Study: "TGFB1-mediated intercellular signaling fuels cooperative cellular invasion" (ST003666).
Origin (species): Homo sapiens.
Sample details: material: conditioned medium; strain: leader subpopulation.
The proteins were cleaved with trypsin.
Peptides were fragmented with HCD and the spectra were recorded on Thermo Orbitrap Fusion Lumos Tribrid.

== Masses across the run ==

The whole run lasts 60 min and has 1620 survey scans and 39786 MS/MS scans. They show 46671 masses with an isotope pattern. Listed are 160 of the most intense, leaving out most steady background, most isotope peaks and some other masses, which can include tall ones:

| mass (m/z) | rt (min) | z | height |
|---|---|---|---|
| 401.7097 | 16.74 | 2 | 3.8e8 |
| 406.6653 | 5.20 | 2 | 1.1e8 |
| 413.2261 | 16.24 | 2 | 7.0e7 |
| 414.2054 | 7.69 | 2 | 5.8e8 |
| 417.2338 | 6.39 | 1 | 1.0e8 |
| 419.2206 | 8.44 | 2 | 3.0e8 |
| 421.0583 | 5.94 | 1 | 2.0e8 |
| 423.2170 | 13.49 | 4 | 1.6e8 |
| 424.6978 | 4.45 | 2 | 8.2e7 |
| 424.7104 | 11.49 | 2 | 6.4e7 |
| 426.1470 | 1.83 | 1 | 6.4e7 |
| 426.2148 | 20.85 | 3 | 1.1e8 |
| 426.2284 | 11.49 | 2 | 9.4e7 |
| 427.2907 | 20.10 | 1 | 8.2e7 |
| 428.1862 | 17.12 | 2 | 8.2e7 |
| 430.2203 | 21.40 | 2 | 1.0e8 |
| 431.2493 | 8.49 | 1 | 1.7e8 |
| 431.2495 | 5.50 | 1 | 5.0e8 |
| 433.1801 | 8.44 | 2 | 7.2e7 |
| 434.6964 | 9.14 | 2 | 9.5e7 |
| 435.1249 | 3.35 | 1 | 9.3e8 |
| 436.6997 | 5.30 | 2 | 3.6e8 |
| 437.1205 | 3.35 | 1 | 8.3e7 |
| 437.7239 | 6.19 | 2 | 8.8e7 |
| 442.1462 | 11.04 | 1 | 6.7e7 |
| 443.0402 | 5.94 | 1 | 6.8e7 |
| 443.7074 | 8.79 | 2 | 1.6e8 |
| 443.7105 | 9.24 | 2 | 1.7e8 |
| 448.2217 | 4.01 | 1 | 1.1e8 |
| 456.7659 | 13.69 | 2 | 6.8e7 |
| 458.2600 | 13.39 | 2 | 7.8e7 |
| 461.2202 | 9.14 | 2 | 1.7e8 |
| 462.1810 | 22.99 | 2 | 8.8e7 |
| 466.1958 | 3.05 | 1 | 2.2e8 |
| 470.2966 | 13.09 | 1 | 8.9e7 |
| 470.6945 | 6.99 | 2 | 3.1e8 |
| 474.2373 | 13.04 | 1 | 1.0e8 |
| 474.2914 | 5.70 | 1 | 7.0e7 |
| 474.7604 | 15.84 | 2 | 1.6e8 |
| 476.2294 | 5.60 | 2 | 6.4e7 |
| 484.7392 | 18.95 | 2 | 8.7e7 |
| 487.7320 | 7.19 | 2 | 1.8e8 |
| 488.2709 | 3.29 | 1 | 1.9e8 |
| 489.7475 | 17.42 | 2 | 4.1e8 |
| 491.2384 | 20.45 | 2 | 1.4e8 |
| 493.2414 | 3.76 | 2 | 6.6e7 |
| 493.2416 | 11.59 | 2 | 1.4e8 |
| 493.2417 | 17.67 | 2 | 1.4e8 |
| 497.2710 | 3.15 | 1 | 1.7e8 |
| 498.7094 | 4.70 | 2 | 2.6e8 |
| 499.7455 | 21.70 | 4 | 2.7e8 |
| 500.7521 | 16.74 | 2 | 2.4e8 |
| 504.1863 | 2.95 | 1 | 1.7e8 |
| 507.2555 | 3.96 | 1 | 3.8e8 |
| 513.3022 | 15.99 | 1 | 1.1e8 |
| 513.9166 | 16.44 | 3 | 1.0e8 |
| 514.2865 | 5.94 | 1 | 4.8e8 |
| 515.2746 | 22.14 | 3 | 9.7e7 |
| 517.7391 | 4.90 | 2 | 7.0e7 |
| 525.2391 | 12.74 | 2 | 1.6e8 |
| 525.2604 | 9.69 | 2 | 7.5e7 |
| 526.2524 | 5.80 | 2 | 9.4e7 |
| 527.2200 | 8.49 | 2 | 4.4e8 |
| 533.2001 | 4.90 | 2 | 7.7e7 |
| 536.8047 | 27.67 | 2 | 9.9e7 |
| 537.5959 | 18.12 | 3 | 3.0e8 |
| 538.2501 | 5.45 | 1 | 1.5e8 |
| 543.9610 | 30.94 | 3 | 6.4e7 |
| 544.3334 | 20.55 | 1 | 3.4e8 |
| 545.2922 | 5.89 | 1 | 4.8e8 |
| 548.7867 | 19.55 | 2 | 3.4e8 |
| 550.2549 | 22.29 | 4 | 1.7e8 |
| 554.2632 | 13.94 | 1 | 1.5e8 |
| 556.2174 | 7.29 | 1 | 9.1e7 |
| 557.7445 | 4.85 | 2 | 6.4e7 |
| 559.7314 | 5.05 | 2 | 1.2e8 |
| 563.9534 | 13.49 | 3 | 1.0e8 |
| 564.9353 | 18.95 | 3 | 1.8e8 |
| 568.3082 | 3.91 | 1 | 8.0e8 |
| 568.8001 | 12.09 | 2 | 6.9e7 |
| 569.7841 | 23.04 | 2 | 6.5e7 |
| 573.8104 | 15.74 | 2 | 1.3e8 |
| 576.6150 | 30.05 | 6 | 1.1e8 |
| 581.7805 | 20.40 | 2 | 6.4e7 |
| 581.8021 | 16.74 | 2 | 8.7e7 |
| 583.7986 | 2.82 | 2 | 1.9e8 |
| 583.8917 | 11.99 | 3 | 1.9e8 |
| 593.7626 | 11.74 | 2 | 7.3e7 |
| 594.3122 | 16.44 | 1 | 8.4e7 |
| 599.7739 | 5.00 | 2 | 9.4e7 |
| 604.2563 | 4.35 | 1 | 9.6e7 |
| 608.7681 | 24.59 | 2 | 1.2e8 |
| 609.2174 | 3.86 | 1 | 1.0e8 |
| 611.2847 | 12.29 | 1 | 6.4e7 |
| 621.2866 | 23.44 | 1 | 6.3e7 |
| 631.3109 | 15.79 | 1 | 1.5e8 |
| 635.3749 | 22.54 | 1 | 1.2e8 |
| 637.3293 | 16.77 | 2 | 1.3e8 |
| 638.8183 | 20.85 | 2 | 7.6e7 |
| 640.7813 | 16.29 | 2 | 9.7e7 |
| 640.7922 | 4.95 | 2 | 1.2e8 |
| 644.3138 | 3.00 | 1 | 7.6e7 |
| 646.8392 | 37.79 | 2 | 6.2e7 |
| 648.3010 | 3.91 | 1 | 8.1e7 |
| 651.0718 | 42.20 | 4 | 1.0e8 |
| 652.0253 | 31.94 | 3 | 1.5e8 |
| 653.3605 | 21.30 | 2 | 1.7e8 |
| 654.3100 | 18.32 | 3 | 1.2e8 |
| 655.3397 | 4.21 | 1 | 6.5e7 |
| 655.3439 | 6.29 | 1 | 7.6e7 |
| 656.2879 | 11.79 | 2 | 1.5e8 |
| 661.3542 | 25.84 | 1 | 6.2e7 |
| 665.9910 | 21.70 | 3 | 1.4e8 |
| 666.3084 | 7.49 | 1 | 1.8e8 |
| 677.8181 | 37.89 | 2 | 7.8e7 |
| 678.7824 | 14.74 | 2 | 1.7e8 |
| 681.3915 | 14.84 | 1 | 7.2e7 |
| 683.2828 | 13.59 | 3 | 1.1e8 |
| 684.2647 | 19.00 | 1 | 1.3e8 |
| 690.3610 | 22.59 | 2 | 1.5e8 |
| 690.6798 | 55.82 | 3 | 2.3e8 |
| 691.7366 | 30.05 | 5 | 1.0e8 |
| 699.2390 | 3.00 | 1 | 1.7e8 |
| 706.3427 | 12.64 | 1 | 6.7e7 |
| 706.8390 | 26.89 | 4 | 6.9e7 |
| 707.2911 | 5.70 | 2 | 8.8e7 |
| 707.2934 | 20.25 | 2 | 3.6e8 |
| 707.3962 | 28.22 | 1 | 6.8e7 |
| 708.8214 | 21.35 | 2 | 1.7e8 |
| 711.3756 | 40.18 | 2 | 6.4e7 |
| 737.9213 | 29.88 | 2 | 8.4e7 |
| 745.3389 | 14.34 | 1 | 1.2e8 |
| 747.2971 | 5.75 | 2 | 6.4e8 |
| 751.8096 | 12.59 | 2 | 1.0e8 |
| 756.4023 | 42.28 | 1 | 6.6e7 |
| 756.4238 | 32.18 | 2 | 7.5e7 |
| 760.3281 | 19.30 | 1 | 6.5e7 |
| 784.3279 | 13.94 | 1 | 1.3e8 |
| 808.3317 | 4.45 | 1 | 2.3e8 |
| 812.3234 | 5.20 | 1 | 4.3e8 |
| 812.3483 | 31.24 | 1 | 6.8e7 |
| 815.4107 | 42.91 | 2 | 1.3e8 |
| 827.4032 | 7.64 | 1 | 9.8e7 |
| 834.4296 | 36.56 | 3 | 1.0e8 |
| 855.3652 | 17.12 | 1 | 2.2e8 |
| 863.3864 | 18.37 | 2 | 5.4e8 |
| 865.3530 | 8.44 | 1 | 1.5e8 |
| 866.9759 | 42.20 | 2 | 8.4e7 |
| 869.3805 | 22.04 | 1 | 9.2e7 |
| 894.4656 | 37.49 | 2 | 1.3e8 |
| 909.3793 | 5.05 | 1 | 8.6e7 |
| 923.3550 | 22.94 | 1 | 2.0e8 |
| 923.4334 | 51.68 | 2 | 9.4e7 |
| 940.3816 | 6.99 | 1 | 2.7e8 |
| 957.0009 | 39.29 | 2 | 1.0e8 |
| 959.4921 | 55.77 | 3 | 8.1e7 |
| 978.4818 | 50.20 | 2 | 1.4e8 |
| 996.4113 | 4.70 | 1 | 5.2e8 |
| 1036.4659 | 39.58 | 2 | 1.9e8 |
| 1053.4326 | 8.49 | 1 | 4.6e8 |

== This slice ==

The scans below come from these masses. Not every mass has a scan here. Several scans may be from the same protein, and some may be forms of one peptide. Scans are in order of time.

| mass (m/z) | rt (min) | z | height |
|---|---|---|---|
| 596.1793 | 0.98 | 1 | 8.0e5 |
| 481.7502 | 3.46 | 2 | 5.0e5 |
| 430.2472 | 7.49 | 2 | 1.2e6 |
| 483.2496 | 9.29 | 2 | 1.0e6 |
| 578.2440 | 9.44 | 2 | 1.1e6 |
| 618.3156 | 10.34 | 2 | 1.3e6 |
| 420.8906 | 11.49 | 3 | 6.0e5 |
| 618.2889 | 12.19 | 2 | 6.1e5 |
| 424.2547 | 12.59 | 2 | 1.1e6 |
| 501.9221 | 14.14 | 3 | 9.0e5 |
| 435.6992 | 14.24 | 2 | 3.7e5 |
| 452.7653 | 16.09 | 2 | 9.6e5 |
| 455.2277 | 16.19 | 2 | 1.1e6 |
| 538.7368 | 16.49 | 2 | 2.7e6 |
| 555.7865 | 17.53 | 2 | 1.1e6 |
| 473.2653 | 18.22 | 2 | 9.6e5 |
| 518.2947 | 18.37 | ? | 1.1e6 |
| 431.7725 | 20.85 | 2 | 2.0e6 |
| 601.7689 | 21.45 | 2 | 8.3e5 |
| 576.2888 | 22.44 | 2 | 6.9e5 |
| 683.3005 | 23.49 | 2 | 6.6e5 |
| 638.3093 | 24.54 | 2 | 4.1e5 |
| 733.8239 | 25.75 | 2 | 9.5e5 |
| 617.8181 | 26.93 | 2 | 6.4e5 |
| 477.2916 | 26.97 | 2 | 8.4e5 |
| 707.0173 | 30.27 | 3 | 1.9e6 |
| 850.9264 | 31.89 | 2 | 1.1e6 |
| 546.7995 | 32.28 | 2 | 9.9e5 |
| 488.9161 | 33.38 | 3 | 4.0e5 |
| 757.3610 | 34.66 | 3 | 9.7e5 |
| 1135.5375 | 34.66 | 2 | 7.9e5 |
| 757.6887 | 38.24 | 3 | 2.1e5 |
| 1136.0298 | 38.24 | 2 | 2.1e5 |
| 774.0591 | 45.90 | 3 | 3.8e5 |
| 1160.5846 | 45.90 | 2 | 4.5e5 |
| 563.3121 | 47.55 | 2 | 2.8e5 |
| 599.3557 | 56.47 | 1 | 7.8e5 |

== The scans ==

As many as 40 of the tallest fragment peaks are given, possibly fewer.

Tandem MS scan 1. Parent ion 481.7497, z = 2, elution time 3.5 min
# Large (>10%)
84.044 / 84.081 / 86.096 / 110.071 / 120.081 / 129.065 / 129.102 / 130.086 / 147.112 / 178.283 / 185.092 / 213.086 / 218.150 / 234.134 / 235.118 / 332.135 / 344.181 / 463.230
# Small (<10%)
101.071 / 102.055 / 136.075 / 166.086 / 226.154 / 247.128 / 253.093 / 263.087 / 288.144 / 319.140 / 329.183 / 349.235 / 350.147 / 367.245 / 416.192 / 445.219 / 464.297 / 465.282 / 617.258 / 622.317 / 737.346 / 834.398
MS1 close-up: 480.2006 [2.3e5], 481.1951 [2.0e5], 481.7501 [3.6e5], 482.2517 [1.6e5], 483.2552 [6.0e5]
Fragment annotation:
- y1, 147.11
- y2, 218.15
- y6, 622.32
- y7, 737.35
- y8, 834.40
- b2, 226.15
- y1-H2O, 129.10
- y1-NH3, 130.09
- y3-H2O, 329.18
- imm(E-H2O), 84.04
- imm(K-NH3), 84.08
- imm(E), 102.06
- imm(F), 120.08
First choice: KPDFGAEAK, probability 90%
Source protein: Serine protease 23 (PRSS23, O95084)

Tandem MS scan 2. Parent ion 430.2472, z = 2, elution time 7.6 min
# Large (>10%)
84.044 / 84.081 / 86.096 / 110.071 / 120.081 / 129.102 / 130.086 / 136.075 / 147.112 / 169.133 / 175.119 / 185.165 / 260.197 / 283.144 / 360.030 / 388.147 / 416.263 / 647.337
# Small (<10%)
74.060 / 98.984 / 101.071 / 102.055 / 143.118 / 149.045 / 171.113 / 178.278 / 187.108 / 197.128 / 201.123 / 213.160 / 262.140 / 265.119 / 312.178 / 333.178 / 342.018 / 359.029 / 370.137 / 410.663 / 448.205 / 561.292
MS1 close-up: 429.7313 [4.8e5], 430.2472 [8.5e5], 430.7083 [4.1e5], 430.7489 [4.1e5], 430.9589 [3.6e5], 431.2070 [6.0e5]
Fragment annotation:
- y1, 147.11
- y2, 260.20
- y7, 647.34
- b2, 213.16
- y1-H2O, 129.10
- y1-NH3, 130.09
- a2, 185.17
- imm(K-NH3), 84.08
- imm(L/I), 86.10
First choice: LVSGAGDIK, probability 50%
Source protein: T-complex protein 1 subunit zeta (CCT6A, P40227) (or a close relative), if the peptide is right

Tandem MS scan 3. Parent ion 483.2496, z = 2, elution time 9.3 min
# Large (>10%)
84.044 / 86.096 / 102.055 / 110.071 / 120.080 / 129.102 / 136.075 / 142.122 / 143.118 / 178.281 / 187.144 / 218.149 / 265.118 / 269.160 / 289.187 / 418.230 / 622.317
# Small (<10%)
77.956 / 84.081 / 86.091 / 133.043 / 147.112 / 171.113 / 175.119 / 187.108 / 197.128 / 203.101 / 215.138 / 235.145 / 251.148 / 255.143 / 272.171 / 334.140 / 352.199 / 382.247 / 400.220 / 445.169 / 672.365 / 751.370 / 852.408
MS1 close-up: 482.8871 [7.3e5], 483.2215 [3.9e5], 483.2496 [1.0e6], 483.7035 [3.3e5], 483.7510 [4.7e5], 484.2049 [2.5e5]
Fragment annotation:
- y1, 147.11
- y2, 218.15
- y3, 289.19
- y4, 418.23
- y6, 622.32
- y8, 852.41
- b2, 215.14
- y1-H2O, 129.10
- y4-H2O, 400.22
- b2-H2O, 197.13
- a2, 187.14
- internal EGF, 334.14
- imm(E-H2O), 84.04
- imm(K-NH3), 84.08
- imm(L/I), 86.10
- imm(E), 102.06
- imm(F), 120.08
First choice: ITEGFEAAK, probability 99%
Source protein: T-complex protein 1 subunit zeta (CCT6A, P40227)

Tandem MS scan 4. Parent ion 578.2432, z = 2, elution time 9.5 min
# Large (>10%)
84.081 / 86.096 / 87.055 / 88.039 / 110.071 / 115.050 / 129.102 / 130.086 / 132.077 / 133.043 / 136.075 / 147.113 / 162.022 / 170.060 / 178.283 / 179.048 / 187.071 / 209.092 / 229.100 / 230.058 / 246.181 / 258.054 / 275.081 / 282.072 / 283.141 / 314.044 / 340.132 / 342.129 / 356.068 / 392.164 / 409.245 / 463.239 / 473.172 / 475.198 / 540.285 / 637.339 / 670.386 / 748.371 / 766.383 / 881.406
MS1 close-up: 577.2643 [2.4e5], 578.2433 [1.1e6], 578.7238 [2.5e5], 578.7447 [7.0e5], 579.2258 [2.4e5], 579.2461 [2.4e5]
Fragment annotation:
- y1, 147.11
- y2, 246.18
- y3, 409.25
- y4, 540.29
- y5, 637.34
- y6, 766.38
- y7, 881.41
- b2, 275.08
- y1-H2O, 129.10
- y1-NH3, 130.09
- y6-H2O, 748.37
- b2-NH3, 258.05
- a1, 87.06
- internal DEP, 342.13
- internal PMY, 392.16
- internal DEPM, 473.17
- imm(K-NH3), 84.08
- imm(D), 88.04
- imm(C(cam)), 133.04
- imm(Y), 136.08
First choice: NC[Carbamidomethyl]DEPMYVK, probability 99%
Source protein: Small ribosomal subunit protein eS12 (RPS12, P25398)

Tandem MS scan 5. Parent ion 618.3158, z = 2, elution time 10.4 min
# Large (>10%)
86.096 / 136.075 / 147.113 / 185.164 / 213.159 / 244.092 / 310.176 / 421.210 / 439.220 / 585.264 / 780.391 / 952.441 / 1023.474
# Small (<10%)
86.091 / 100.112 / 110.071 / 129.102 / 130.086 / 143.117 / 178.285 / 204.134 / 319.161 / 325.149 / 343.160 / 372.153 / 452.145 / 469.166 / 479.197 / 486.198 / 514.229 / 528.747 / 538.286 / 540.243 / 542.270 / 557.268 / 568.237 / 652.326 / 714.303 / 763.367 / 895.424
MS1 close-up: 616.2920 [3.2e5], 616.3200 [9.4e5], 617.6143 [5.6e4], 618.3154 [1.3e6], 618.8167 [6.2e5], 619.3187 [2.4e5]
Fragment annotation:
- y1, 147.11
- y2, 310.18
- y3, 439.22
- y4, 538.29
- y5, 652.33
- y6, 780.39
- y7, 895.42
- y8, 952.44
- y9, 1023.47
- b2, 213.16
- y1-H2O, 129.10
- y1-NH3, 130.09
- y3-H2O, 421.21
- y6-NH3, 763.37
- a2, 185.16
- internal DQ, 244.09
- internal NVE-H2O, 325.15
- internal NVE, 343.16
- internal AGDQ, 372.15
- imm(L/I), 86.10
- imm(Y), 136.08
First choice: IVAGDQNVEYK, probability 99%
Source protein: Four and a half LIM domains protein 1 (FHL1, Q13642)

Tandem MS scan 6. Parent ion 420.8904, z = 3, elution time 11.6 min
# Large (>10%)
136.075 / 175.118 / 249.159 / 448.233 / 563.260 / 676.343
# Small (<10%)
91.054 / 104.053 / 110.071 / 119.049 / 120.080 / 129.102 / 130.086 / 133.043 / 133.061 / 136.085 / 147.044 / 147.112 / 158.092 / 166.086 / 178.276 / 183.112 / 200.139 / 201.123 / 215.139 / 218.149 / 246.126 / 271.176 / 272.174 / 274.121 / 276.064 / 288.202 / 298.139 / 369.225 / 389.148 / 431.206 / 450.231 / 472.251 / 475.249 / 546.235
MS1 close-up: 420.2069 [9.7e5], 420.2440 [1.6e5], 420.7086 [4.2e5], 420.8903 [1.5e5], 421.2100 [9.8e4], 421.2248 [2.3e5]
Fragment annotation:
- y1, 147.11
- y2, 218.15
- y5, 475.25
- y1-H2O, 129.10
- y1-NH3, 130.09
- y2-NH3, 201.12
- a2, 200.14
- a3, 271.18
- imm(F), 120.08
First choice: NLAKPDFGAEAK, probability 70%
Source protein: Serine protease 23 (PRSS23, O95084), if the peptide is right

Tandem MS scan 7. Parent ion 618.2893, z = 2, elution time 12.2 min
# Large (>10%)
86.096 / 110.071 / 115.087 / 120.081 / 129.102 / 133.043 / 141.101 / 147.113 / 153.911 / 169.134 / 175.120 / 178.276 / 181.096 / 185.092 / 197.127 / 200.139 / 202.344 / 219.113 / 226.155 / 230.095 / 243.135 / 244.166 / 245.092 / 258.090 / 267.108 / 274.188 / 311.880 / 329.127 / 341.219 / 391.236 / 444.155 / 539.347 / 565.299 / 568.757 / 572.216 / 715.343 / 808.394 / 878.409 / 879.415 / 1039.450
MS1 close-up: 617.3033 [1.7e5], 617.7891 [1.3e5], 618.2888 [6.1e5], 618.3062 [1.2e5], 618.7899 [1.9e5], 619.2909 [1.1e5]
Fragment annotation:
- y1, 147.11
- y2, 244.17
- y3, 391.24
- y5, 565.30
- y7, 808.39
- y8, 879.42
- y9, 1039.45
- y10++, 568.76
- b2, 197.13
- y1-H2O, 129.10
- y2-H2O, 226.16
- a2, 169.13
- internal PC[Carbamidomethyl]A, 329.13
- internal PC[Carbamidomethyl]AD, 444.16
- internal PC[Carbamidomethyl]ADQ, 572.22
- imm(F), 120.08
- imm(C(cam)), 133.04
First choice: VPC[Carbamidomethyl]ADQSSFPK, probability 99%
Source protein: Serotransferrin (TF, Q29443, Bos taurus), a common contaminant

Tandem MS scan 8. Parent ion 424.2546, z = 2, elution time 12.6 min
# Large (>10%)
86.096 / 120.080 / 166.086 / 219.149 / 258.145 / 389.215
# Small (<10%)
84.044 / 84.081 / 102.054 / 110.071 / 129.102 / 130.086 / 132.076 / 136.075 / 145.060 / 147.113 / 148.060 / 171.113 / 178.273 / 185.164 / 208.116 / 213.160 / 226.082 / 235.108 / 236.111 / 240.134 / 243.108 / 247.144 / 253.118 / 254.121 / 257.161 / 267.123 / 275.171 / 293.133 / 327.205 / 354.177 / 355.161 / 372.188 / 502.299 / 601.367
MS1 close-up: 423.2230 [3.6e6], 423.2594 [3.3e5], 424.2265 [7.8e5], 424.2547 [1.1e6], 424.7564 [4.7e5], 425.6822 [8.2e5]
Fragment annotation:
- y1, 147.11
- y2, 275.17
- y3, 389.22
- y4, 502.30
- y5, 601.37
- b2, 247.14
- y1-H2O, 129.10
- y1-NH3, 130.09
- y2-H2O, 257.16
- y2-NH3, 258.15
- y3-NH3, 372.19
- a2, 219.15
- internal VI-CO, 185.16
- internal VI, 213.16
- internal NQ, 243.11
- internal VIN, 327.21
- imm(Q-NH3), 84.04
- imm(K-NH3), 84.08
- imm(L/I), 86.10
- imm(F), 120.08
First choice: FVVINQK, probability 99%
Source protein: T-complex protein 1 subunit zeta (CCT6A, P40227) (or a close relative)

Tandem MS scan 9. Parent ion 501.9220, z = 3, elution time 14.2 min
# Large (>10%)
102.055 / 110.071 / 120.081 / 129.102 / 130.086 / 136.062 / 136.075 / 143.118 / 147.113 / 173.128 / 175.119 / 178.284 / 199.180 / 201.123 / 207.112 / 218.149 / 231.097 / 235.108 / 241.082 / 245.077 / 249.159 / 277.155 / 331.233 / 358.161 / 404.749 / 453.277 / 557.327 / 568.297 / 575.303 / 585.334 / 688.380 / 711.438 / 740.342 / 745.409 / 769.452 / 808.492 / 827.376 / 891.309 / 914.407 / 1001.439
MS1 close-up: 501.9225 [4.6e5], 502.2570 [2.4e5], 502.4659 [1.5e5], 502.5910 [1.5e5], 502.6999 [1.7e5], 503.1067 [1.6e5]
Fragment annotation:
- y1, 175.12
- y5, 568.30
- y7, 740.34
- y8, 827.38
- y9, 914.41
- y10, 1001.44
- b2, 277.16
- a2, 249.16
- imm(H), 110.07
- imm(Y), 136.08
First choice: IYILSSSGDGAQHR, probability 99%
Source protein: Serine protease 23 (PRSS23, O95084)

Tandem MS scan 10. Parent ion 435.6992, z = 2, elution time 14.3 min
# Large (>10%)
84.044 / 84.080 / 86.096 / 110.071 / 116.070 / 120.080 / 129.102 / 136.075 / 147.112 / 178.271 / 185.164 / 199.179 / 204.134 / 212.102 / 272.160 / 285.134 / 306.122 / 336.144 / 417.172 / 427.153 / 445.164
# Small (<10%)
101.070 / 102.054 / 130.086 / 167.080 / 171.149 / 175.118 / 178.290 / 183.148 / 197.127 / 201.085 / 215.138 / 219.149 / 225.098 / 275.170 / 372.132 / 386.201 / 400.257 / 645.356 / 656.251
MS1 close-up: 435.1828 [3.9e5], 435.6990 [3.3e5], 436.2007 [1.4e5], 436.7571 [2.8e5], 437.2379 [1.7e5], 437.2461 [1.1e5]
Fragment annotation:
- y1, 116.07
- y2, 215.14
- b2, 285.13
- b3, 445.16
- y2-H2O, 197.13
- b3-H2O, 427.15
- a3, 417.17
- internal C[Carbamidomethyl]PN, 372.13
- imm(H), 110.07
- imm(F), 120.08
First choice: HFC[Carbamidomethyl]PNVP, probability 90%
Source protein: Transforming protein RhoA (RHOA, P61586) (or a close relative)

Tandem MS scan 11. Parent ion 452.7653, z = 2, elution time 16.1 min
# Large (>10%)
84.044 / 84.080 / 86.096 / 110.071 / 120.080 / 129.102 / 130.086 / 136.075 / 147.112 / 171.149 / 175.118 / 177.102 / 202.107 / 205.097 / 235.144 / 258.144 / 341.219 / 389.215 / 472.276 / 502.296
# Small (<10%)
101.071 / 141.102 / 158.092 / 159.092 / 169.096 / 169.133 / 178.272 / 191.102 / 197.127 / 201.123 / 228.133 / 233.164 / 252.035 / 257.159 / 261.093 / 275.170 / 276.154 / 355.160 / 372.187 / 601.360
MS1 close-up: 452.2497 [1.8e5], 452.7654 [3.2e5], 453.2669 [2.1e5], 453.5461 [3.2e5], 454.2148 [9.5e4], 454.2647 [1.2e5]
Against scan 8, this peptide measures about 57.02 Da heavier. Shared peaks include scan 8's y1, y2, y3, y4 and y5.
Fragment annotation:
- y1, 147.11
- y2, 275.17
- y3, 389.22
- y4, 502.30
- y5, 601.36
- b2, 205.10
- y1-H2O, 129.10
- y1-NH3, 130.09
- y2-H2O, 257.16
- y2-NH3, 258.14
- y3-NH3, 372.19
- a2, 177.10
- internal IN, 228.13
- imm(Q-NH3), 84.04
- imm(K-NH3), 84.08
- imm(L/I), 86.10
- imm(Q), 101.07
- imm(F), 120.08
First choice: GFVVINQK, probability 99%
Source protein: T-complex protein 1 subunit zeta (CCT6A, P40227) (or a close relative)

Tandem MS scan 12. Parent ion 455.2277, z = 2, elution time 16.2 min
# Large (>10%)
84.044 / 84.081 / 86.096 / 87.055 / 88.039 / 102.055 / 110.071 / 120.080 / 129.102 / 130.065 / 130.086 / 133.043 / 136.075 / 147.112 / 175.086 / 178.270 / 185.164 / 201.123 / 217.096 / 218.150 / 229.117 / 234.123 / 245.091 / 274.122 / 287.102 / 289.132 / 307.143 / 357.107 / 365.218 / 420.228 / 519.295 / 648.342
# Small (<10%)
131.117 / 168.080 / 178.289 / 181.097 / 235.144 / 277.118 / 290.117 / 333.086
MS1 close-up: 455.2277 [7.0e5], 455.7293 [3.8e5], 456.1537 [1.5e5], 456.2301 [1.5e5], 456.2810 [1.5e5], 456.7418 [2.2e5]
Fragment annotation:
- y1, 147.11
- y2, 307.14
- y3, 420.23
- y4, 519.30
- y5, 648.34
- y1-H2O, 129.10
- y1-NH3, 130.09
- y2-H2O, 289.13
- y2-NH3, 290.12
- b2-NH3, 245.09
- a1, 87.06
- a2, 234.12
- internal EV-CO, 201.12
- internal EV, 229.12
- internal LC[Carbamidomethyl], 274.12
- internal FE, 277.12
- imm(E-H2O), 84.04
- imm(K-NH3), 84.08
- imm(L/I), 86.10
- imm(E), 102.06
- imm(F), 120.08
- imm(C(cam)), 133.04
First choice: NFEVLC[Carbamidomethyl]K, probability 99%
Source protein: Serotransferrin (TF, Q29443, Bos taurus), a common contaminant

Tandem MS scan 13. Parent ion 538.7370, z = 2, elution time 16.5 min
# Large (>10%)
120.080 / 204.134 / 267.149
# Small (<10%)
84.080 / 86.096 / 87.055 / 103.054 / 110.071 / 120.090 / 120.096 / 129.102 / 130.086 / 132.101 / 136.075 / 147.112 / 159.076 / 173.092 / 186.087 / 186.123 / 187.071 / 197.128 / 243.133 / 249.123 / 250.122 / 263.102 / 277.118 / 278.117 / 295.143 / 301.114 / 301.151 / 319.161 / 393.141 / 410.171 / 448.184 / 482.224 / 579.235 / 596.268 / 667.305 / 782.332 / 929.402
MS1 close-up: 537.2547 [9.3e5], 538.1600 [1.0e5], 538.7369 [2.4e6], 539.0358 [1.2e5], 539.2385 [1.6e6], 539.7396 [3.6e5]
Fragment annotation:
- y1, 147.11
- y2, 204.13
- y3, 319.16
- y4, 482.22
- y5, 596.27
- y6, 667.31
- y7, 782.33
- y8, 929.40
- b2, 295.14
- b3, 410.17
- y1-H2O, 129.10
- y1-NH3, 130.09
- y2-H2O, 186.12
- y3-H2O, 301.15
- y5-NH3, 579.24
- a2, 267.15
- internal DA-CO, 159.08
- internal AN, 186.09
- internal DA, 187.07
- internal FD, 263.10
- internal DAN, 301.11
- internal NYD, 393.14
- internal FDAN, 448.18
- imm(K-NH3), 84.08
- imm(N), 87.06
- imm(F), 120.08
- imm(Y), 136.08
First choice: FFDANYDGK, probability 99%
Source protein: Microtubule-associated protein RP/EB family member 1 (MAPRE1, Q15691) (or a close relative)

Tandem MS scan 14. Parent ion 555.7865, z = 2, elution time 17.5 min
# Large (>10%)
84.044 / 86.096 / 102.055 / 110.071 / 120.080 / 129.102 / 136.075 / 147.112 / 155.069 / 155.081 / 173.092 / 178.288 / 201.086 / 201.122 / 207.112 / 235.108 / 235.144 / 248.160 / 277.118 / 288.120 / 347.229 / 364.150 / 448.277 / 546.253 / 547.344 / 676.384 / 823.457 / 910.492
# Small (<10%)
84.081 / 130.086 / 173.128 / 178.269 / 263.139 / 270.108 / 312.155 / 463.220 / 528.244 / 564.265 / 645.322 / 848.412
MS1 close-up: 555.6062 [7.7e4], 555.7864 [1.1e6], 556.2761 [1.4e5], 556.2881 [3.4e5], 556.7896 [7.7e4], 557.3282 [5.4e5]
Fragment annotation:
- y1, 147.11
- y2, 248.16
- y4, 448.28
- y5, 547.34
- y6, 676.38
- y7, 823.46
- b2, 173.09
- b3, 288.12
- y1-H2O, 129.10
- y1-NH3, 130.09
- b2-H2O, 155.08
- b3-H2O, 270.11
- internal LS-CO, 173.13
- internal LS, 201.12
- internal FE, 277.12
- internal TDF, 364.15
- imm(E-H2O), 84.04
- imm(K-NH3), 84.08
- imm(L/I), 86.10
- imm(E), 102.06
- imm(F), 120.08
First choice: ATDFEVLSTK, probability 99%
Source protein: Zinc finger protein 469 (ZNF469, Q96JG9)

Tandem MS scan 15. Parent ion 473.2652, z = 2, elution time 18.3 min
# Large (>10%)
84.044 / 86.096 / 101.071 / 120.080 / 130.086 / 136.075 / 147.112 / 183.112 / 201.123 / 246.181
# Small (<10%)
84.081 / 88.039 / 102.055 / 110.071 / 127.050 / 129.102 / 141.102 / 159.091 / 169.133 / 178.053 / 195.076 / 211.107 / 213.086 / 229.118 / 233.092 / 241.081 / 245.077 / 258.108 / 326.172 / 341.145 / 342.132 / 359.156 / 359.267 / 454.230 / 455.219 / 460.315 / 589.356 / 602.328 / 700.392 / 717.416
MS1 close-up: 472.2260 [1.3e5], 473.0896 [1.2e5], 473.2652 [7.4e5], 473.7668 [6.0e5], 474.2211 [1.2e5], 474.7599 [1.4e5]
Fragment annotation:
- y1, 147.11
- y2, 246.18
- y3, 359.27
- y4, 460.32
- y5, 589.36
- y6, 717.42
- b2, 229.12
- y1-H2O, 129.10
- y1-NH3, 130.09
- y6-NH3, 700.39
- b2-H2O, 211.11
- a1, 88.04
- a2, 201.12
- internal QE, 258.11
- internal QET-H2O, 341.15
- internal QET, 359.16
- imm(E-H2O), 84.04
- imm(K-NH3), 84.08
- imm(L/I), 86.10
- imm(Q), 101.07
- imm(E), 102.06
First choice: DLQETLVK, probability 99%
Source protein: T-complex protein 1 subunit zeta (CCT6A, P40227)

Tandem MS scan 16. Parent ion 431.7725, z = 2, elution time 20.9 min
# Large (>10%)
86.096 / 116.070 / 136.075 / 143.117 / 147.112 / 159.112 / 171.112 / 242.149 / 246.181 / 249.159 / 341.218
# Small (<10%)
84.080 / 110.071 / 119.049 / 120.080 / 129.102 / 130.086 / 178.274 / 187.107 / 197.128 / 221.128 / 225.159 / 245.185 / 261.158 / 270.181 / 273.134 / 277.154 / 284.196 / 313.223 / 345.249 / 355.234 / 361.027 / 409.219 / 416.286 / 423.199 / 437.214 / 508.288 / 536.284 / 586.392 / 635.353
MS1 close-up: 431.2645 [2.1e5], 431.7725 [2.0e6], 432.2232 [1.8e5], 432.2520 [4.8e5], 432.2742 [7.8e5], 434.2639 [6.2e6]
Fragment annotation:
- y1, 147.11
- y2, 246.18
- y3, 345.25
- y4, 416.29
- y6, 586.39
- b2, 277.15
- y1-H2O, 129.10
- y1-NH3, 130.09
- a2, 249.16
- internal AV-CO, 143.12
- internal AV, 171.11
- internal AVA, 242.15
- internal VAV, 270.18
- internal LAV, 284.20
- internal AVAV, 341.22
- internal LAVA, 355.23
- imm(K-NH3), 84.08
- imm(L/I), 86.10
- imm(Y), 136.08
First choice: YLAVAVVK, probability 99%
Source protein: Serotransferrin (TF, Q29443, Bos taurus), a common contaminant

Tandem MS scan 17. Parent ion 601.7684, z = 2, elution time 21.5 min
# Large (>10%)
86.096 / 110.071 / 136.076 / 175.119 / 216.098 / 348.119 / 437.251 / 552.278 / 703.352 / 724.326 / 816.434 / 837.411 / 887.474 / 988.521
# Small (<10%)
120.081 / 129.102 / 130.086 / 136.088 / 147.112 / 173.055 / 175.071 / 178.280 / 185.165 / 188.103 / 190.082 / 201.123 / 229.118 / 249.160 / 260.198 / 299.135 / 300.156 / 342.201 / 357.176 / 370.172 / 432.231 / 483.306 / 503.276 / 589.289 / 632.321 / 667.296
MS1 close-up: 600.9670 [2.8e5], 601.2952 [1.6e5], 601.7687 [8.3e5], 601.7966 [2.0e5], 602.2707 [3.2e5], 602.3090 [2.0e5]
Fragment annotation:
- y1, 175.12
- y3, 437.25
- y4, 552.28
- y6, 724.33
- y7, 837.41
- b3-H2O, 348.12
- a2, 175.07
- internal GD, 173.06
- imm(L/I), 86.10
- imm(Y), 136.08
First choice: DSYLGDDYVR, probability 99%
Source protein: Serotransferrin (TF, Q29443, Bos taurus), a common contaminant

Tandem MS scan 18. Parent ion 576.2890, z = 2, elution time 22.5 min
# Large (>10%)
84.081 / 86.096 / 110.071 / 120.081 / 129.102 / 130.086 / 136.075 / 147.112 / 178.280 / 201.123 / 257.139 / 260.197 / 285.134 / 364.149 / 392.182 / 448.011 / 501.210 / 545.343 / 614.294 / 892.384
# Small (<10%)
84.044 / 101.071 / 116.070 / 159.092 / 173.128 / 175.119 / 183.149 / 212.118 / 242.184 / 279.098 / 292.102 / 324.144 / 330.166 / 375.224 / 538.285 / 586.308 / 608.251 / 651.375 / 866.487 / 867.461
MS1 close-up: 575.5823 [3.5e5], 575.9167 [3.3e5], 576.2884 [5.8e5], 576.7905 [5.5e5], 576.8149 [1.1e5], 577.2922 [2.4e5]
Fragment annotation:
- y1, 147.11
- y2, 260.20
- y3, 375.22
- y4, 538.29
- y5, 651.38
- b2, 285.13
- b4, 501.21
- b5, 614.29
- b7, 892.38
- y1-H2O, 129.10
- y1-NH3, 130.09
- y2-H2O, 242.18
- a2, 257.14
- internal YD, 279.10
- internal TDL, 330.17
- internal FTD, 364.15
- internal DLY, 392.18
- imm(K-NH3), 84.08
- imm(L/I), 86.10
- imm(H), 110.07
- imm(F), 120.08
- imm(Y), 136.08
First choice: HFTDLYDIK, probability 99%
Source protein: Clathrin heavy chain 1 (CLTC, Q00610)

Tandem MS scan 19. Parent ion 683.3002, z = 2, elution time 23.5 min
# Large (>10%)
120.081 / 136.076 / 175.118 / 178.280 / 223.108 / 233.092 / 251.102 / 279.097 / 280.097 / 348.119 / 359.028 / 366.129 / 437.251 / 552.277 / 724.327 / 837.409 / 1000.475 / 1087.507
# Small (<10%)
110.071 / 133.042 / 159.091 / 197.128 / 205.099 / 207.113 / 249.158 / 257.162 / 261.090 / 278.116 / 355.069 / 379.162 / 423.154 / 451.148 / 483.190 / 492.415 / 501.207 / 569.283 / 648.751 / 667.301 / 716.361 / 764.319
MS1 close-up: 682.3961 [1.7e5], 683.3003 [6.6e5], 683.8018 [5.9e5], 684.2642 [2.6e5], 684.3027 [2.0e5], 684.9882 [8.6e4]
Relative to scan 17, this peptide measures about 163.06 Da heavier. The peaks in common include that scan's y1, y3, y4, y6 and y7.
Fragment annotation:
- y1, 175.12
- y3, 437.25
- y4, 552.28
- y5, 667.30
- y6, 724.33
- y7, 837.41
- y8, 1000.48
- y9, 1087.51
- b2, 279.10
- b3, 366.13
- y2-NH3, 257.16
- b2-H2O, 261.09
- b3-H2O, 348.12
- a2, 251.10
- internal GDDY, 451.15
- imm(Y), 136.08
First choice: YDSYLGDDYVR, probability 99%
Source protein: Serotransferrin (TF, Q29443, Bos taurus), a common contaminant

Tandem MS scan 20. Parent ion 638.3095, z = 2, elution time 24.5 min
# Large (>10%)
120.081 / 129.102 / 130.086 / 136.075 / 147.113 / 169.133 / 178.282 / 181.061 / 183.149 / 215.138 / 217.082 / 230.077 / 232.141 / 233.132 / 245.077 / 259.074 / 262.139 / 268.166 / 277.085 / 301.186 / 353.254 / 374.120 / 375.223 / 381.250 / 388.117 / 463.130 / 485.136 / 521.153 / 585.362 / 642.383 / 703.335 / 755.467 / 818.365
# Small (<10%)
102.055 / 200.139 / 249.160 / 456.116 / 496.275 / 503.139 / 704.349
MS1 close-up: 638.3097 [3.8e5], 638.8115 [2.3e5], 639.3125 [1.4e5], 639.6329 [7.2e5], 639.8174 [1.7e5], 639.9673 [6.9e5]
Fragment annotation:
- y1, 147.11
- y2, 262.14
- y3, 375.22
- y5, 585.36
- y6, 642.38
- y7, 755.47
- b2, 245.08
- b3, 374.12
- b4, 521.15
- y1-H2O, 129.10
- y1-NH3, 130.09
- b4-H2O, 503.14
- a2, 217.08
- internal EM[Oxidation]-H2O, 259.07
- internal IGP, 268.17
- internal EM[Oxidation], 277.09
- internal IGPI, 381.25
- imm(E), 102.06
First choice: DEEM[Oxidation]IGPIIDK, probability 99%
Source protein: Obg-like ATPase 1 (OLA1, Q9NTK5)

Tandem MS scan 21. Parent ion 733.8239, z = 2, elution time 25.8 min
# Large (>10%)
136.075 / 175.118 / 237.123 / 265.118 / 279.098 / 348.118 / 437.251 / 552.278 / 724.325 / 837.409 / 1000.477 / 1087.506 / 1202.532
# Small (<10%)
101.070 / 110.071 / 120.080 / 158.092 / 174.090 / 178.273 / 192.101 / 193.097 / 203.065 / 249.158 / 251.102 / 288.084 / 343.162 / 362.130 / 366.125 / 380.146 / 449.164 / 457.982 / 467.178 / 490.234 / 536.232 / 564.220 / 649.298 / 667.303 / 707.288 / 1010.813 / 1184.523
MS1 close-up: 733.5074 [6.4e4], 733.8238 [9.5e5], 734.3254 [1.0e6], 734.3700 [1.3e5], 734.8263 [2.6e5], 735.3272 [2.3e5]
Against scan 19, this peptide measures about 101.05 Da heavier. Recurring here: scan 19's y1, y3, y4, y5, y6, y7, y8 and y9. Shifted by that mass: that scan's b2 to 380.15 (b3 here), b3 to 467.18 (b4 here).
Fragment annotation:
- y1, 175.12
- y3, 437.25
- y4, 552.28
- y5, 667.30
- y6, 724.33
- y7, 837.41
- y8, 1000.48
- y9, 1087.51
- y10, 1202.53
- b2, 265.12
- b3, 380.15
- b4, 467.18
- y1-NH3, 158.09
- y5-H2O, 649.30
- y10-H2O, 1184.52
- b3-H2O, 362.13
- b4-H2O, 449.16
- a2, 237.12
- internal DS, 203.07
- internal SY, 251.10
- internal YD, 279.10
- internal GDD, 288.08
- imm(Y), 136.08
First choice: TYDSYLGDDYVR, probability 99%
Source protein: Serotransferrin (TF, Q29443, Bos taurus), a common contaminant

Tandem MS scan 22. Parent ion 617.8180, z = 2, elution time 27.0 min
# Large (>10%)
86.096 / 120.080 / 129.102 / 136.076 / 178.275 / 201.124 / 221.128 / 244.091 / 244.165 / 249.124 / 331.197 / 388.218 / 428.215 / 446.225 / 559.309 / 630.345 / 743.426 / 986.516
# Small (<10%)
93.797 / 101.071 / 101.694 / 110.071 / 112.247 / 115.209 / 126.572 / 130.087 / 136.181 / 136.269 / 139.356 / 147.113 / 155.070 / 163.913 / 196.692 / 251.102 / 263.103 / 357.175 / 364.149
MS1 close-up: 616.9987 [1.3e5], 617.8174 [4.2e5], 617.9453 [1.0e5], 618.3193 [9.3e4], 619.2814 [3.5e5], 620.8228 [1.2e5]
Fragment annotation:
- y1, 147.11
- y2, 244.17
- y3, 331.20
- y4, 446.23
- y5, 559.31
- y6, 630.35
- y7, 743.43
- y9, 986.52
- b2, 249.12
- b3, 364.15
- y1-H2O, 129.10
- y1-NH3, 130.09
- y4-H2O, 428.22
- a2, 221.13
- internal DQ, 244.09
- internal FD, 263.10
- internal DQL, 357.18
- imm(L/I), 86.10
- imm(Q), 101.07
- imm(F), 120.08
First choice: TFDQLALDSPK, probability 99%
Source protein: Large ribosomal subunit protein eL18 (RPL18, Q07020)

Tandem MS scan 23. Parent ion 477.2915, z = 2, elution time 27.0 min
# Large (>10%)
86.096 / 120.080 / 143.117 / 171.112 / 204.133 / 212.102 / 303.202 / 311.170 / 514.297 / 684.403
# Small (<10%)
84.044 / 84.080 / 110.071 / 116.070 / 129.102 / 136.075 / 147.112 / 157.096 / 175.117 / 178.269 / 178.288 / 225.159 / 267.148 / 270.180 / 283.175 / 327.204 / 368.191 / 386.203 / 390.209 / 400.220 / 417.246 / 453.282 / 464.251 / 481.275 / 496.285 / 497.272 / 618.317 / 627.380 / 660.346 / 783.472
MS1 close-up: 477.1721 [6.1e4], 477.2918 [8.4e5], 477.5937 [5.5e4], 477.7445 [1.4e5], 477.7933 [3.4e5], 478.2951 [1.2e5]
Fragment annotation:
- y1, 147.11
- y2, 204.13
- y3, 303.20
- y4, 417.25
- y5, 514.30
- y6, 627.38
- y7, 684.40
- y8, 783.47
- b2, 171.11
- b3, 270.18
- b4, 327.20
- y1-H2O, 129.10
- y4-NH3, 400.22
- y5-NH3, 497.27
- a2, 143.12
- internal VG, 157.10
- internal PN, 212.10
- internal PNV, 311.17
- internal PNVG, 368.19
- imm(K-NH3), 84.08
- imm(L/I), 86.10
First choice: GIVGLPNVGK, probability 99%
Source protein: Obg-like ATPase 1 (OLA1, Q9NTK5)

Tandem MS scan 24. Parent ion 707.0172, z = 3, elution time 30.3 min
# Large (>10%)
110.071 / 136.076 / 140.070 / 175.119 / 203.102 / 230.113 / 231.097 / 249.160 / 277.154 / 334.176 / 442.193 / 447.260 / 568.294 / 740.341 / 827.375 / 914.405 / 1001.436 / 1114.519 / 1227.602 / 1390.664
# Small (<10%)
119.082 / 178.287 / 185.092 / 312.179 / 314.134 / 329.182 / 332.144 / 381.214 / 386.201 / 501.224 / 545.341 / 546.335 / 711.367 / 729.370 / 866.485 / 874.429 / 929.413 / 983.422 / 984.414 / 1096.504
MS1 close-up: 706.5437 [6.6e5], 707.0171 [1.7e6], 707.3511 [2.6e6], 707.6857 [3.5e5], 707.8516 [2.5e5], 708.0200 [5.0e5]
Against scan 9, this peptide measures about 615.29 Da heavier. The peaks in common include that scan's y1, y5, y7, y8, y9 and y10.
Fragment annotation:
- y1, 175.12
- y2, 312.18
- y5, 568.29
- y7, 740.34
- y8, 827.38
- y9, 914.41
- y10, 1001.44
- y10++, 501.22
- y11, 1114.52
- y12, 1227.60
- y13, 1390.66
- b2, 231.10
- b3, 332.14
- b7, 729.37
- y10-H2O, 983.42
- y10-NH3, 984.41
- y11-H2O, 1096.50
- b3-H2O, 314.13
- b4-H2O, 442.19
- b7-H2O, 711.37
- b8-H2O, 874.43
- a2, 203.10
- internal TQ, 230.11
- internal IY-CO, 249.16
- internal IY, 277.15
- internal TQV, 329.18
- internal GIY, 334.18
- internal TQVG, 386.20
- internal GIYI, 447.26
- imm(H), 110.07
- imm(Y), 136.08
First choice: TETQVGIYILSSSGDGAQHR, probability 99%
Source protein: Serine protease 23 (PRSS23, O95084)

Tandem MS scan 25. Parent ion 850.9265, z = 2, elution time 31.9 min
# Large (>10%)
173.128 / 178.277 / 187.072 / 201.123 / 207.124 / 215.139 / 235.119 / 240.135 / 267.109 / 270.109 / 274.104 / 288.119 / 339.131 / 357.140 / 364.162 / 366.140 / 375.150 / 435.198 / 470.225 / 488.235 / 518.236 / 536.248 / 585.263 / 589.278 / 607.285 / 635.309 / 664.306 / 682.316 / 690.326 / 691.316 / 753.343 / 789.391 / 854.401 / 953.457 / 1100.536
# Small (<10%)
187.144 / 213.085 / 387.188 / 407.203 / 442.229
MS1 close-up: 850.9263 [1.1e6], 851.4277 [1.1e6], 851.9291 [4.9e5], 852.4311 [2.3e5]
Fragment annotation:
- y6, 585.26
- y7, 682.32
- y9, 854.40
- y11, 1100.54
- b2, 201.12
- b4, 387.19
- b5, 488.24
- y7-H2O, 664.31
- b3-H2O, 240.14
- b5-H2O, 470.23
- a2, 173.13
- internal GET-H2O, 270.11
- internal SGE, 274.10
- internal GET, 288.12
- internal PHE, 364.16
- internal SGET, 375.15
- internal TAPH, 407.20
- internal APHE, 435.20
- internal PHEAT, 536.25
- internal PHEATA, 607.29
First choice: ISGETIFVTAPHEATAG, probability 99%
Source protein: Clathrin heavy chain 1 (CLTC, Q00610)

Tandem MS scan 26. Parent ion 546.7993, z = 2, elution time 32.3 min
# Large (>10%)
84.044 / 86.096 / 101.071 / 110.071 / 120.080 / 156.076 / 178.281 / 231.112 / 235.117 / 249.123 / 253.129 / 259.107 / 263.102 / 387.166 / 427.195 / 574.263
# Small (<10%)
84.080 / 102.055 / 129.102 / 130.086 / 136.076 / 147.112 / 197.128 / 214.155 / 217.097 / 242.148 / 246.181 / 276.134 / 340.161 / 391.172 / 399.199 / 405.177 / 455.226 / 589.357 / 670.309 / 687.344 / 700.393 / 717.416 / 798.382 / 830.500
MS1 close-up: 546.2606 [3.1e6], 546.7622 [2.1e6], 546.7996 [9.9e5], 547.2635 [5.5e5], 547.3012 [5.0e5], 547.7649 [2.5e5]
Relative to scan 15, this peptide measures about 147.07 Da heavier. The peaks in common include that scan's y1, y2, y5 and y6.
Fragment annotation:
- y1, 147.11
- y2, 246.18
- y5, 589.36
- y6, 717.42
- y7, 830.50
- b2, 263.10
- y1-H2O, 129.10
- y1-NH3, 130.09
- y6-NH3, 700.39
- imm(E-H2O), 84.04
- imm(K-NH3), 84.08
- imm(L/I), 86.10
- imm(Q), 101.07
- imm(E), 102.06
- imm(F), 120.08
First choice: FDLQETLVK, probability 90%
Source protein: T-complex protein 1 subunit zeta (CCT6A, P40227)

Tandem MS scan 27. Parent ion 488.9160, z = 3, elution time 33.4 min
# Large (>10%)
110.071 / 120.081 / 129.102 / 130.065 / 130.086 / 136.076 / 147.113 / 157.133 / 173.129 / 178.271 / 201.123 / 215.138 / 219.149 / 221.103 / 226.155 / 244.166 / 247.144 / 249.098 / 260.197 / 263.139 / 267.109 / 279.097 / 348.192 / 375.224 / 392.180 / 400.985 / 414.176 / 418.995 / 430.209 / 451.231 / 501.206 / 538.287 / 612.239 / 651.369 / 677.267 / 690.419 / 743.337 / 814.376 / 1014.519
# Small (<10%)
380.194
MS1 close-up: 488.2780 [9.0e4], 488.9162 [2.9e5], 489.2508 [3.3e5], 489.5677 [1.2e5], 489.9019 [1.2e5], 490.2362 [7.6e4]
Compared with scan 18, this peptide measures about 313.16 Da heavier. Shared peaks include scan 18's y1, y2, y3, y4 and y5. Shifted by that mass: scan 18's b4 to 814.38 (b7 here).
Fragment annotation:
- y1, 147.11
- y2, 260.20
- y3, 375.22
- y4, 538.29
- y5, 651.37
- y8, 1014.52
- b4, 451.23
- b7, 814.38
- y1-H2O, 129.10
- y1-NH3, 130.09
- a2, 157.13
- internal EH-H2O, 249.10
- internal EH, 267.11
- internal YD, 279.10
- internal LEH, 380.19
- internal DLY, 392.18
- internal EHF, 414.18
- internal HFTD, 501.21
- imm(H), 110.07
- imm(F), 120.08
- imm(Y), 136.08
First choice: ALEHFTDLYDIK, probability 99%
Source protein: Clathrin heavy chain 1 (CLTC, Q00610)

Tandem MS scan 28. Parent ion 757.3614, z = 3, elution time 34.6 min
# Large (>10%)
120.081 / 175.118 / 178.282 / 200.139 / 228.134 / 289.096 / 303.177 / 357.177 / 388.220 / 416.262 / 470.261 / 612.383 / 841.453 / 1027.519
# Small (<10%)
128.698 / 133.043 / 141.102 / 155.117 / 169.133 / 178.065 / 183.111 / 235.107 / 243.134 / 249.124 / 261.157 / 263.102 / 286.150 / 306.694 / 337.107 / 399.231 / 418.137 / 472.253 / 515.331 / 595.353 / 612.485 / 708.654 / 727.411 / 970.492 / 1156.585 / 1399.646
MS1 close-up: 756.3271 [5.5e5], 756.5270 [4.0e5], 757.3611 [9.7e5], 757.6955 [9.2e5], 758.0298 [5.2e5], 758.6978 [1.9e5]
Fragment annotation:
- y1, 175.12
- y2, 303.18
- y3, 416.26
- y4, 515.33
- y5, 612.38
- y5++, 306.69
- y6, 727.41
- y7, 841.45
- y8, 970.49
- y9, 1027.52
- y12, 1399.65
- b2, 228.13
- b3, 357.18
- b4, 470.26
- y2-NH3, 286.15
- y3-NH3, 399.23
- y5-NH3, 595.35
- a2, 200.14
- internal IE, 243.13
- internal C[Carbamidomethyl]Q, 289.10
- internal C[Carbamidomethyl]QE, 418.14
- imm(C(cam)), 133.04
First choice: NIELIC[Carbamidomethyl]QENEGENDPVLQR, probability 99%
Source protein: Microtubule-associated protein RP/EB family member 1 (MAPRE1, Q15691)

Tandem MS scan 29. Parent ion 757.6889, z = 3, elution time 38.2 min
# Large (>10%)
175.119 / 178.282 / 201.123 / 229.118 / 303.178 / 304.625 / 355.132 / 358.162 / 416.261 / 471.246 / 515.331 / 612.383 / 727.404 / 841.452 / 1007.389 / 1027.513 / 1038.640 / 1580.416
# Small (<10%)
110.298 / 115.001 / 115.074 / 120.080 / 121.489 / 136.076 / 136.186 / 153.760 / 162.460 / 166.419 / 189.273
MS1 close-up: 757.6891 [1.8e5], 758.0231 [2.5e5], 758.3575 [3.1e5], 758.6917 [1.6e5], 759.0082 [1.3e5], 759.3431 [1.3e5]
Relative to scan 28, the neutral mass is about 0.98 Da heavier. Shared peaks include that scan's y1, y2, y3, y4, y5, y6, y7 and y9. Shifted by that mass: that scan's b2 to 229.12, b3 to 358.16, b4 to 471.25.
Fragment annotation:
- y1, 175.12
- y2, 303.18
- y3, 416.26
- y4, 515.33
- y5, 612.38
- y6, 727.40
- y7, 841.45
- y9, 1027.51
- b2, 229.12
- b3, 358.16
- b4, 471.25
- a2, 201.12
First choice: N[Deamidated]IELIC[Carbamidomethyl]QENEGENDPVLQR, probability 98%
Source protein: Microtubule-associated protein RP/EB family member 1 (MAPRE1, Q15691)

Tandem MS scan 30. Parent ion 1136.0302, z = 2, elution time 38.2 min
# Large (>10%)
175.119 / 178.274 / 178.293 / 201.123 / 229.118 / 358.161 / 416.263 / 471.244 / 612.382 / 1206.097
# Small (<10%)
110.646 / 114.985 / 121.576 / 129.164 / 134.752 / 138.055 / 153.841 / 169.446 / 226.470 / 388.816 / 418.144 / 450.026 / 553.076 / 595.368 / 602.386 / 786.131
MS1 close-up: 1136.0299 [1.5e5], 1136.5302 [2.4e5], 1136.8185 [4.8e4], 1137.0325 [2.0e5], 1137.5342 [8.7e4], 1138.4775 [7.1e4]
The same neutral mass as scan 29, in a different charge state and at about the same time. Recurring here: scan 29's b2, b3, b4, y1, y3 and y5.
Fragment annotation:
- y1, 175.12
- y3, 416.26
- y5, 612.38
- b2, 229.12
- b3, 358.16
- b4, 471.24
- a2, 201.12
First choice: N[Deamidated]IELIC[Carbamidomethyl]QENEGENDPVLQR, probability 90%
Source protein: Microtubule-associated protein RP/EB family member 1 (MAPRE1, Q15691)

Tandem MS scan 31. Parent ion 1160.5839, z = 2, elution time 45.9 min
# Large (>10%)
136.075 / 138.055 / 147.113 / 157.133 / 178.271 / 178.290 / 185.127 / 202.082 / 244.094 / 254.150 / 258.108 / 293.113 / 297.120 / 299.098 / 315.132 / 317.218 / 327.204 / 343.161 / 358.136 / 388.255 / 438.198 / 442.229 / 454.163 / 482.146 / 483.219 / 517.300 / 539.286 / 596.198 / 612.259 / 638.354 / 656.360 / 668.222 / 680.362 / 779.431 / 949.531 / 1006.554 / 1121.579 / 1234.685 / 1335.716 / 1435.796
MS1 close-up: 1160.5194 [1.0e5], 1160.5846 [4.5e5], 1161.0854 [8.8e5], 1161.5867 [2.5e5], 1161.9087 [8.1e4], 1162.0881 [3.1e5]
Fragment annotation:
- y1, 147.11
- y3, 317.22
- y4, 388.26
- y5, 517.30
- y6, 680.36
- y7, 779.43
- y9, 949.53
- y10, 1006.55
- y11, 1121.58
- y13, 1335.72
- b2, 185.13
- b3-H2O, 254.15
- b5-NH3, 483.22
- b6-NH3, 612.26
- a2, 157.13
- internal SN, 202.08
- internal NE, 244.09
- internal ADA, 258.11
- internal YE, 293.11
- internal NEA-H2O, 297.12
- internal NEA, 315.13
- internal GGLV, 327.20
- internal LDGG, 343.16
- internal NNE, 358.14
- imm(Y), 136.08
First choice: AISNNEADAVTLDGGLVYEAGLK, probability 99%
Source protein: Serotransferrin (TF, Q29443, Bos taurus), a common contaminant

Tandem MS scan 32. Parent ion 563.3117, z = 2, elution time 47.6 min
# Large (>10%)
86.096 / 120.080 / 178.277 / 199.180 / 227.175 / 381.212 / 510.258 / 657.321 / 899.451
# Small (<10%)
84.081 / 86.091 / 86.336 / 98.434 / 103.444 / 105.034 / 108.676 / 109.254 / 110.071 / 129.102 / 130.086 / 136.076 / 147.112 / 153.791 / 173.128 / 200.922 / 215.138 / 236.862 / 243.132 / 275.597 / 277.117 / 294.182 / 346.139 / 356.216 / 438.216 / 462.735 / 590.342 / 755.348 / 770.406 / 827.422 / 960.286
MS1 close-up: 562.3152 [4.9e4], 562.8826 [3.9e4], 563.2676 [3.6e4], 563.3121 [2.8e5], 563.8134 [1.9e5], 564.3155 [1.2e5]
Fragment annotation:
- y1, 147.11
- y2, 294.18
- y3, 381.21
- y4, 510.26
- y5, 657.32
- y6, 770.41
- y7, 899.45
- b2, 227.18
- b3, 356.22
- y1-H2O, 129.10
- y1-NH3, 130.09
- a2, 199.18
- internal IE-CO, 215.14
- internal IE, 243.13
- internal FE, 277.12
- imm(K-NH3), 84.08
- imm(L/I), 86.10
- imm(F), 120.08
First choice: LIELFESFK, probability 99%
Source protein: Clathrin heavy chain 1 (CLTC, Q00610)

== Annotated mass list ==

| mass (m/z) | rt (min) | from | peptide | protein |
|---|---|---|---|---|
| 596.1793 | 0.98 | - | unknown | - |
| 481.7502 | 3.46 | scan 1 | KPDFGAEAK | PRSS23 |
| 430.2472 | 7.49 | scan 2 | LVSGAGDIK (only a guess) | CCT6A (or a close relative), if the peptide is right |
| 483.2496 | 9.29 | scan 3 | ITEGFEAAK | CCT6A |
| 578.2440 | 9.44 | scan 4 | NC[Carbamidomethyl]DEPMYVK | RPS12 |
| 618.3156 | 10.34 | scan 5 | IVAGDQNVEYK | FHL1 |
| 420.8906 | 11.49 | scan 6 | NLAKPDFGAEAK (uncertain) | PRSS23, if the peptide is right |
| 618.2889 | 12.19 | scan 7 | VPC[Carbamidomethyl]ADQSSFPK | TF of Bos taurus, a contaminant |
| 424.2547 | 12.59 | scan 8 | FVVINQK | CCT6A (or a close relative) |
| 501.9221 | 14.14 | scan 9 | IYILSSSGDGAQHR | PRSS23 |
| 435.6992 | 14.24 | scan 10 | HFC[Carbamidomethyl]PNVP | RHOA (or a close relative) |
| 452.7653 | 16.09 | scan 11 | GFVVINQK | CCT6A (or a close relative) |
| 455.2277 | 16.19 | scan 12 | NFEVLC[Carbamidomethyl]K | TF of Bos taurus, a contaminant |
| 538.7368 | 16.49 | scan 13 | FFDANYDGK | MAPRE1 (or a close relative) |
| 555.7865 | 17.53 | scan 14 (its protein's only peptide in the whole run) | ATDFEVLSTK | ZNF469 (rests on one peptide) |
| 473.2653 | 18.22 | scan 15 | DLQETLVK | CCT6A |
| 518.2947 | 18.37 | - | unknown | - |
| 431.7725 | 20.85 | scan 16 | YLAVAVVK | TF of Bos taurus, a contaminant |
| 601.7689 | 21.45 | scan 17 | DSYLGDDYVR | TF of Bos taurus, a contaminant |
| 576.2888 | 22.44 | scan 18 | HFTDLYDIK | CLTC |
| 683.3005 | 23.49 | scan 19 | YDSYLGDDYVR | TF of Bos taurus, a contaminant |
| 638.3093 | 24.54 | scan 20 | DEEM[Oxidation]IGPIIDK | OLA1 |
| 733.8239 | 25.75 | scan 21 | TYDSYLGDDYVR | TF of Bos taurus, a contaminant |
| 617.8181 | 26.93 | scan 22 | TFDQLALDSPK | RPL18 |
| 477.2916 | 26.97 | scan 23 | GIVGLPNVGK | OLA1 |
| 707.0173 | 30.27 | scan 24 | TETQVGIYILSSSGDGAQHR | PRSS23 |
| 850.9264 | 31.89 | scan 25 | ISGETIFVTAPHEATAG | CLTC |
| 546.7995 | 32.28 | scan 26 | FDLQETLVK | CCT6A |
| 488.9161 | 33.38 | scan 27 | ALEHFTDLYDIK | CLTC |
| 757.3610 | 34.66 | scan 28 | NIELIC[Carbamidomethyl]QENEGENDPVLQR | MAPRE1 |
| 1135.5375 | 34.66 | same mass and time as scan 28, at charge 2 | NIELIC[Carbamidomethyl]QENEGENDPVLQR | MAPRE1 |
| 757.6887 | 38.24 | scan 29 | N[Deamidated]IELIC[Carbamidomethyl]QENEGENDPVLQR | MAPRE1 |
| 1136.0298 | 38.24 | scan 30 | N[Deamidated]IELIC[Carbamidomethyl]QENEGENDPVLQR | MAPRE1 |
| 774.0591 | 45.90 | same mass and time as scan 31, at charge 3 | AISNNEADAVTLDGGLVYEAGLK | TF of Bos taurus, a contaminant |
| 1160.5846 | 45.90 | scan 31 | AISNNEADAVTLDGGLVYEAGLK | TF of Bos taurus, a contaminant |
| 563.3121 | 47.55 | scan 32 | LIELFESFK | CLTC |
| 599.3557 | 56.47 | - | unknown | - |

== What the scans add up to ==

- Scans 1, 9 and 24: 3 peptides of Serine protease 23 (PRSS23, O95084). These scans cover residues 50-58 and 97-116 of its 383 residues. Scan 6 may belong here too.
- Scans 3, 8, 11, 15 and 26: 5 peptides of T-complex protein 1 subunit zeta (CCT6A, P40227). These scans cover residues 119-127, 288-295 and 457-465 of its 531 residues. 2 of the peptides could also come from a close relative. Scan 2 may belong here too.
- Scans 7, 12, 16, 17, 19, 21 and 31: 7 peptides of Serotransferrin (TF, Q29443, Bos taurus), a common contaminant. These scans cover residues 69-91, 177-187, 449-456, 584-590 and 671-682 of its 704 residues.
- Scans 13, 28, 29 and 30: 2 peptides of Microtubule-associated protein RP/EB family member 1 (MAPRE1, Q15691). These scans cover residues 114-122 and 223-241 of its 268 residues. 1 of the peptides could also come from a close relative.
- Scans 18, 25, 27 and 32: 4 peptides of Clathrin heavy chain 1 (CLTC, Q00610). These scans cover residues 298-314, 626-637 and 698-706 of its 1675 residues.
- Scans 20 and 23: 2 peptides of Obg-like ATPase 1 (OLA1, Q9NTK5). These scans cover residues 26-35 and 156-166 of its 396 residues.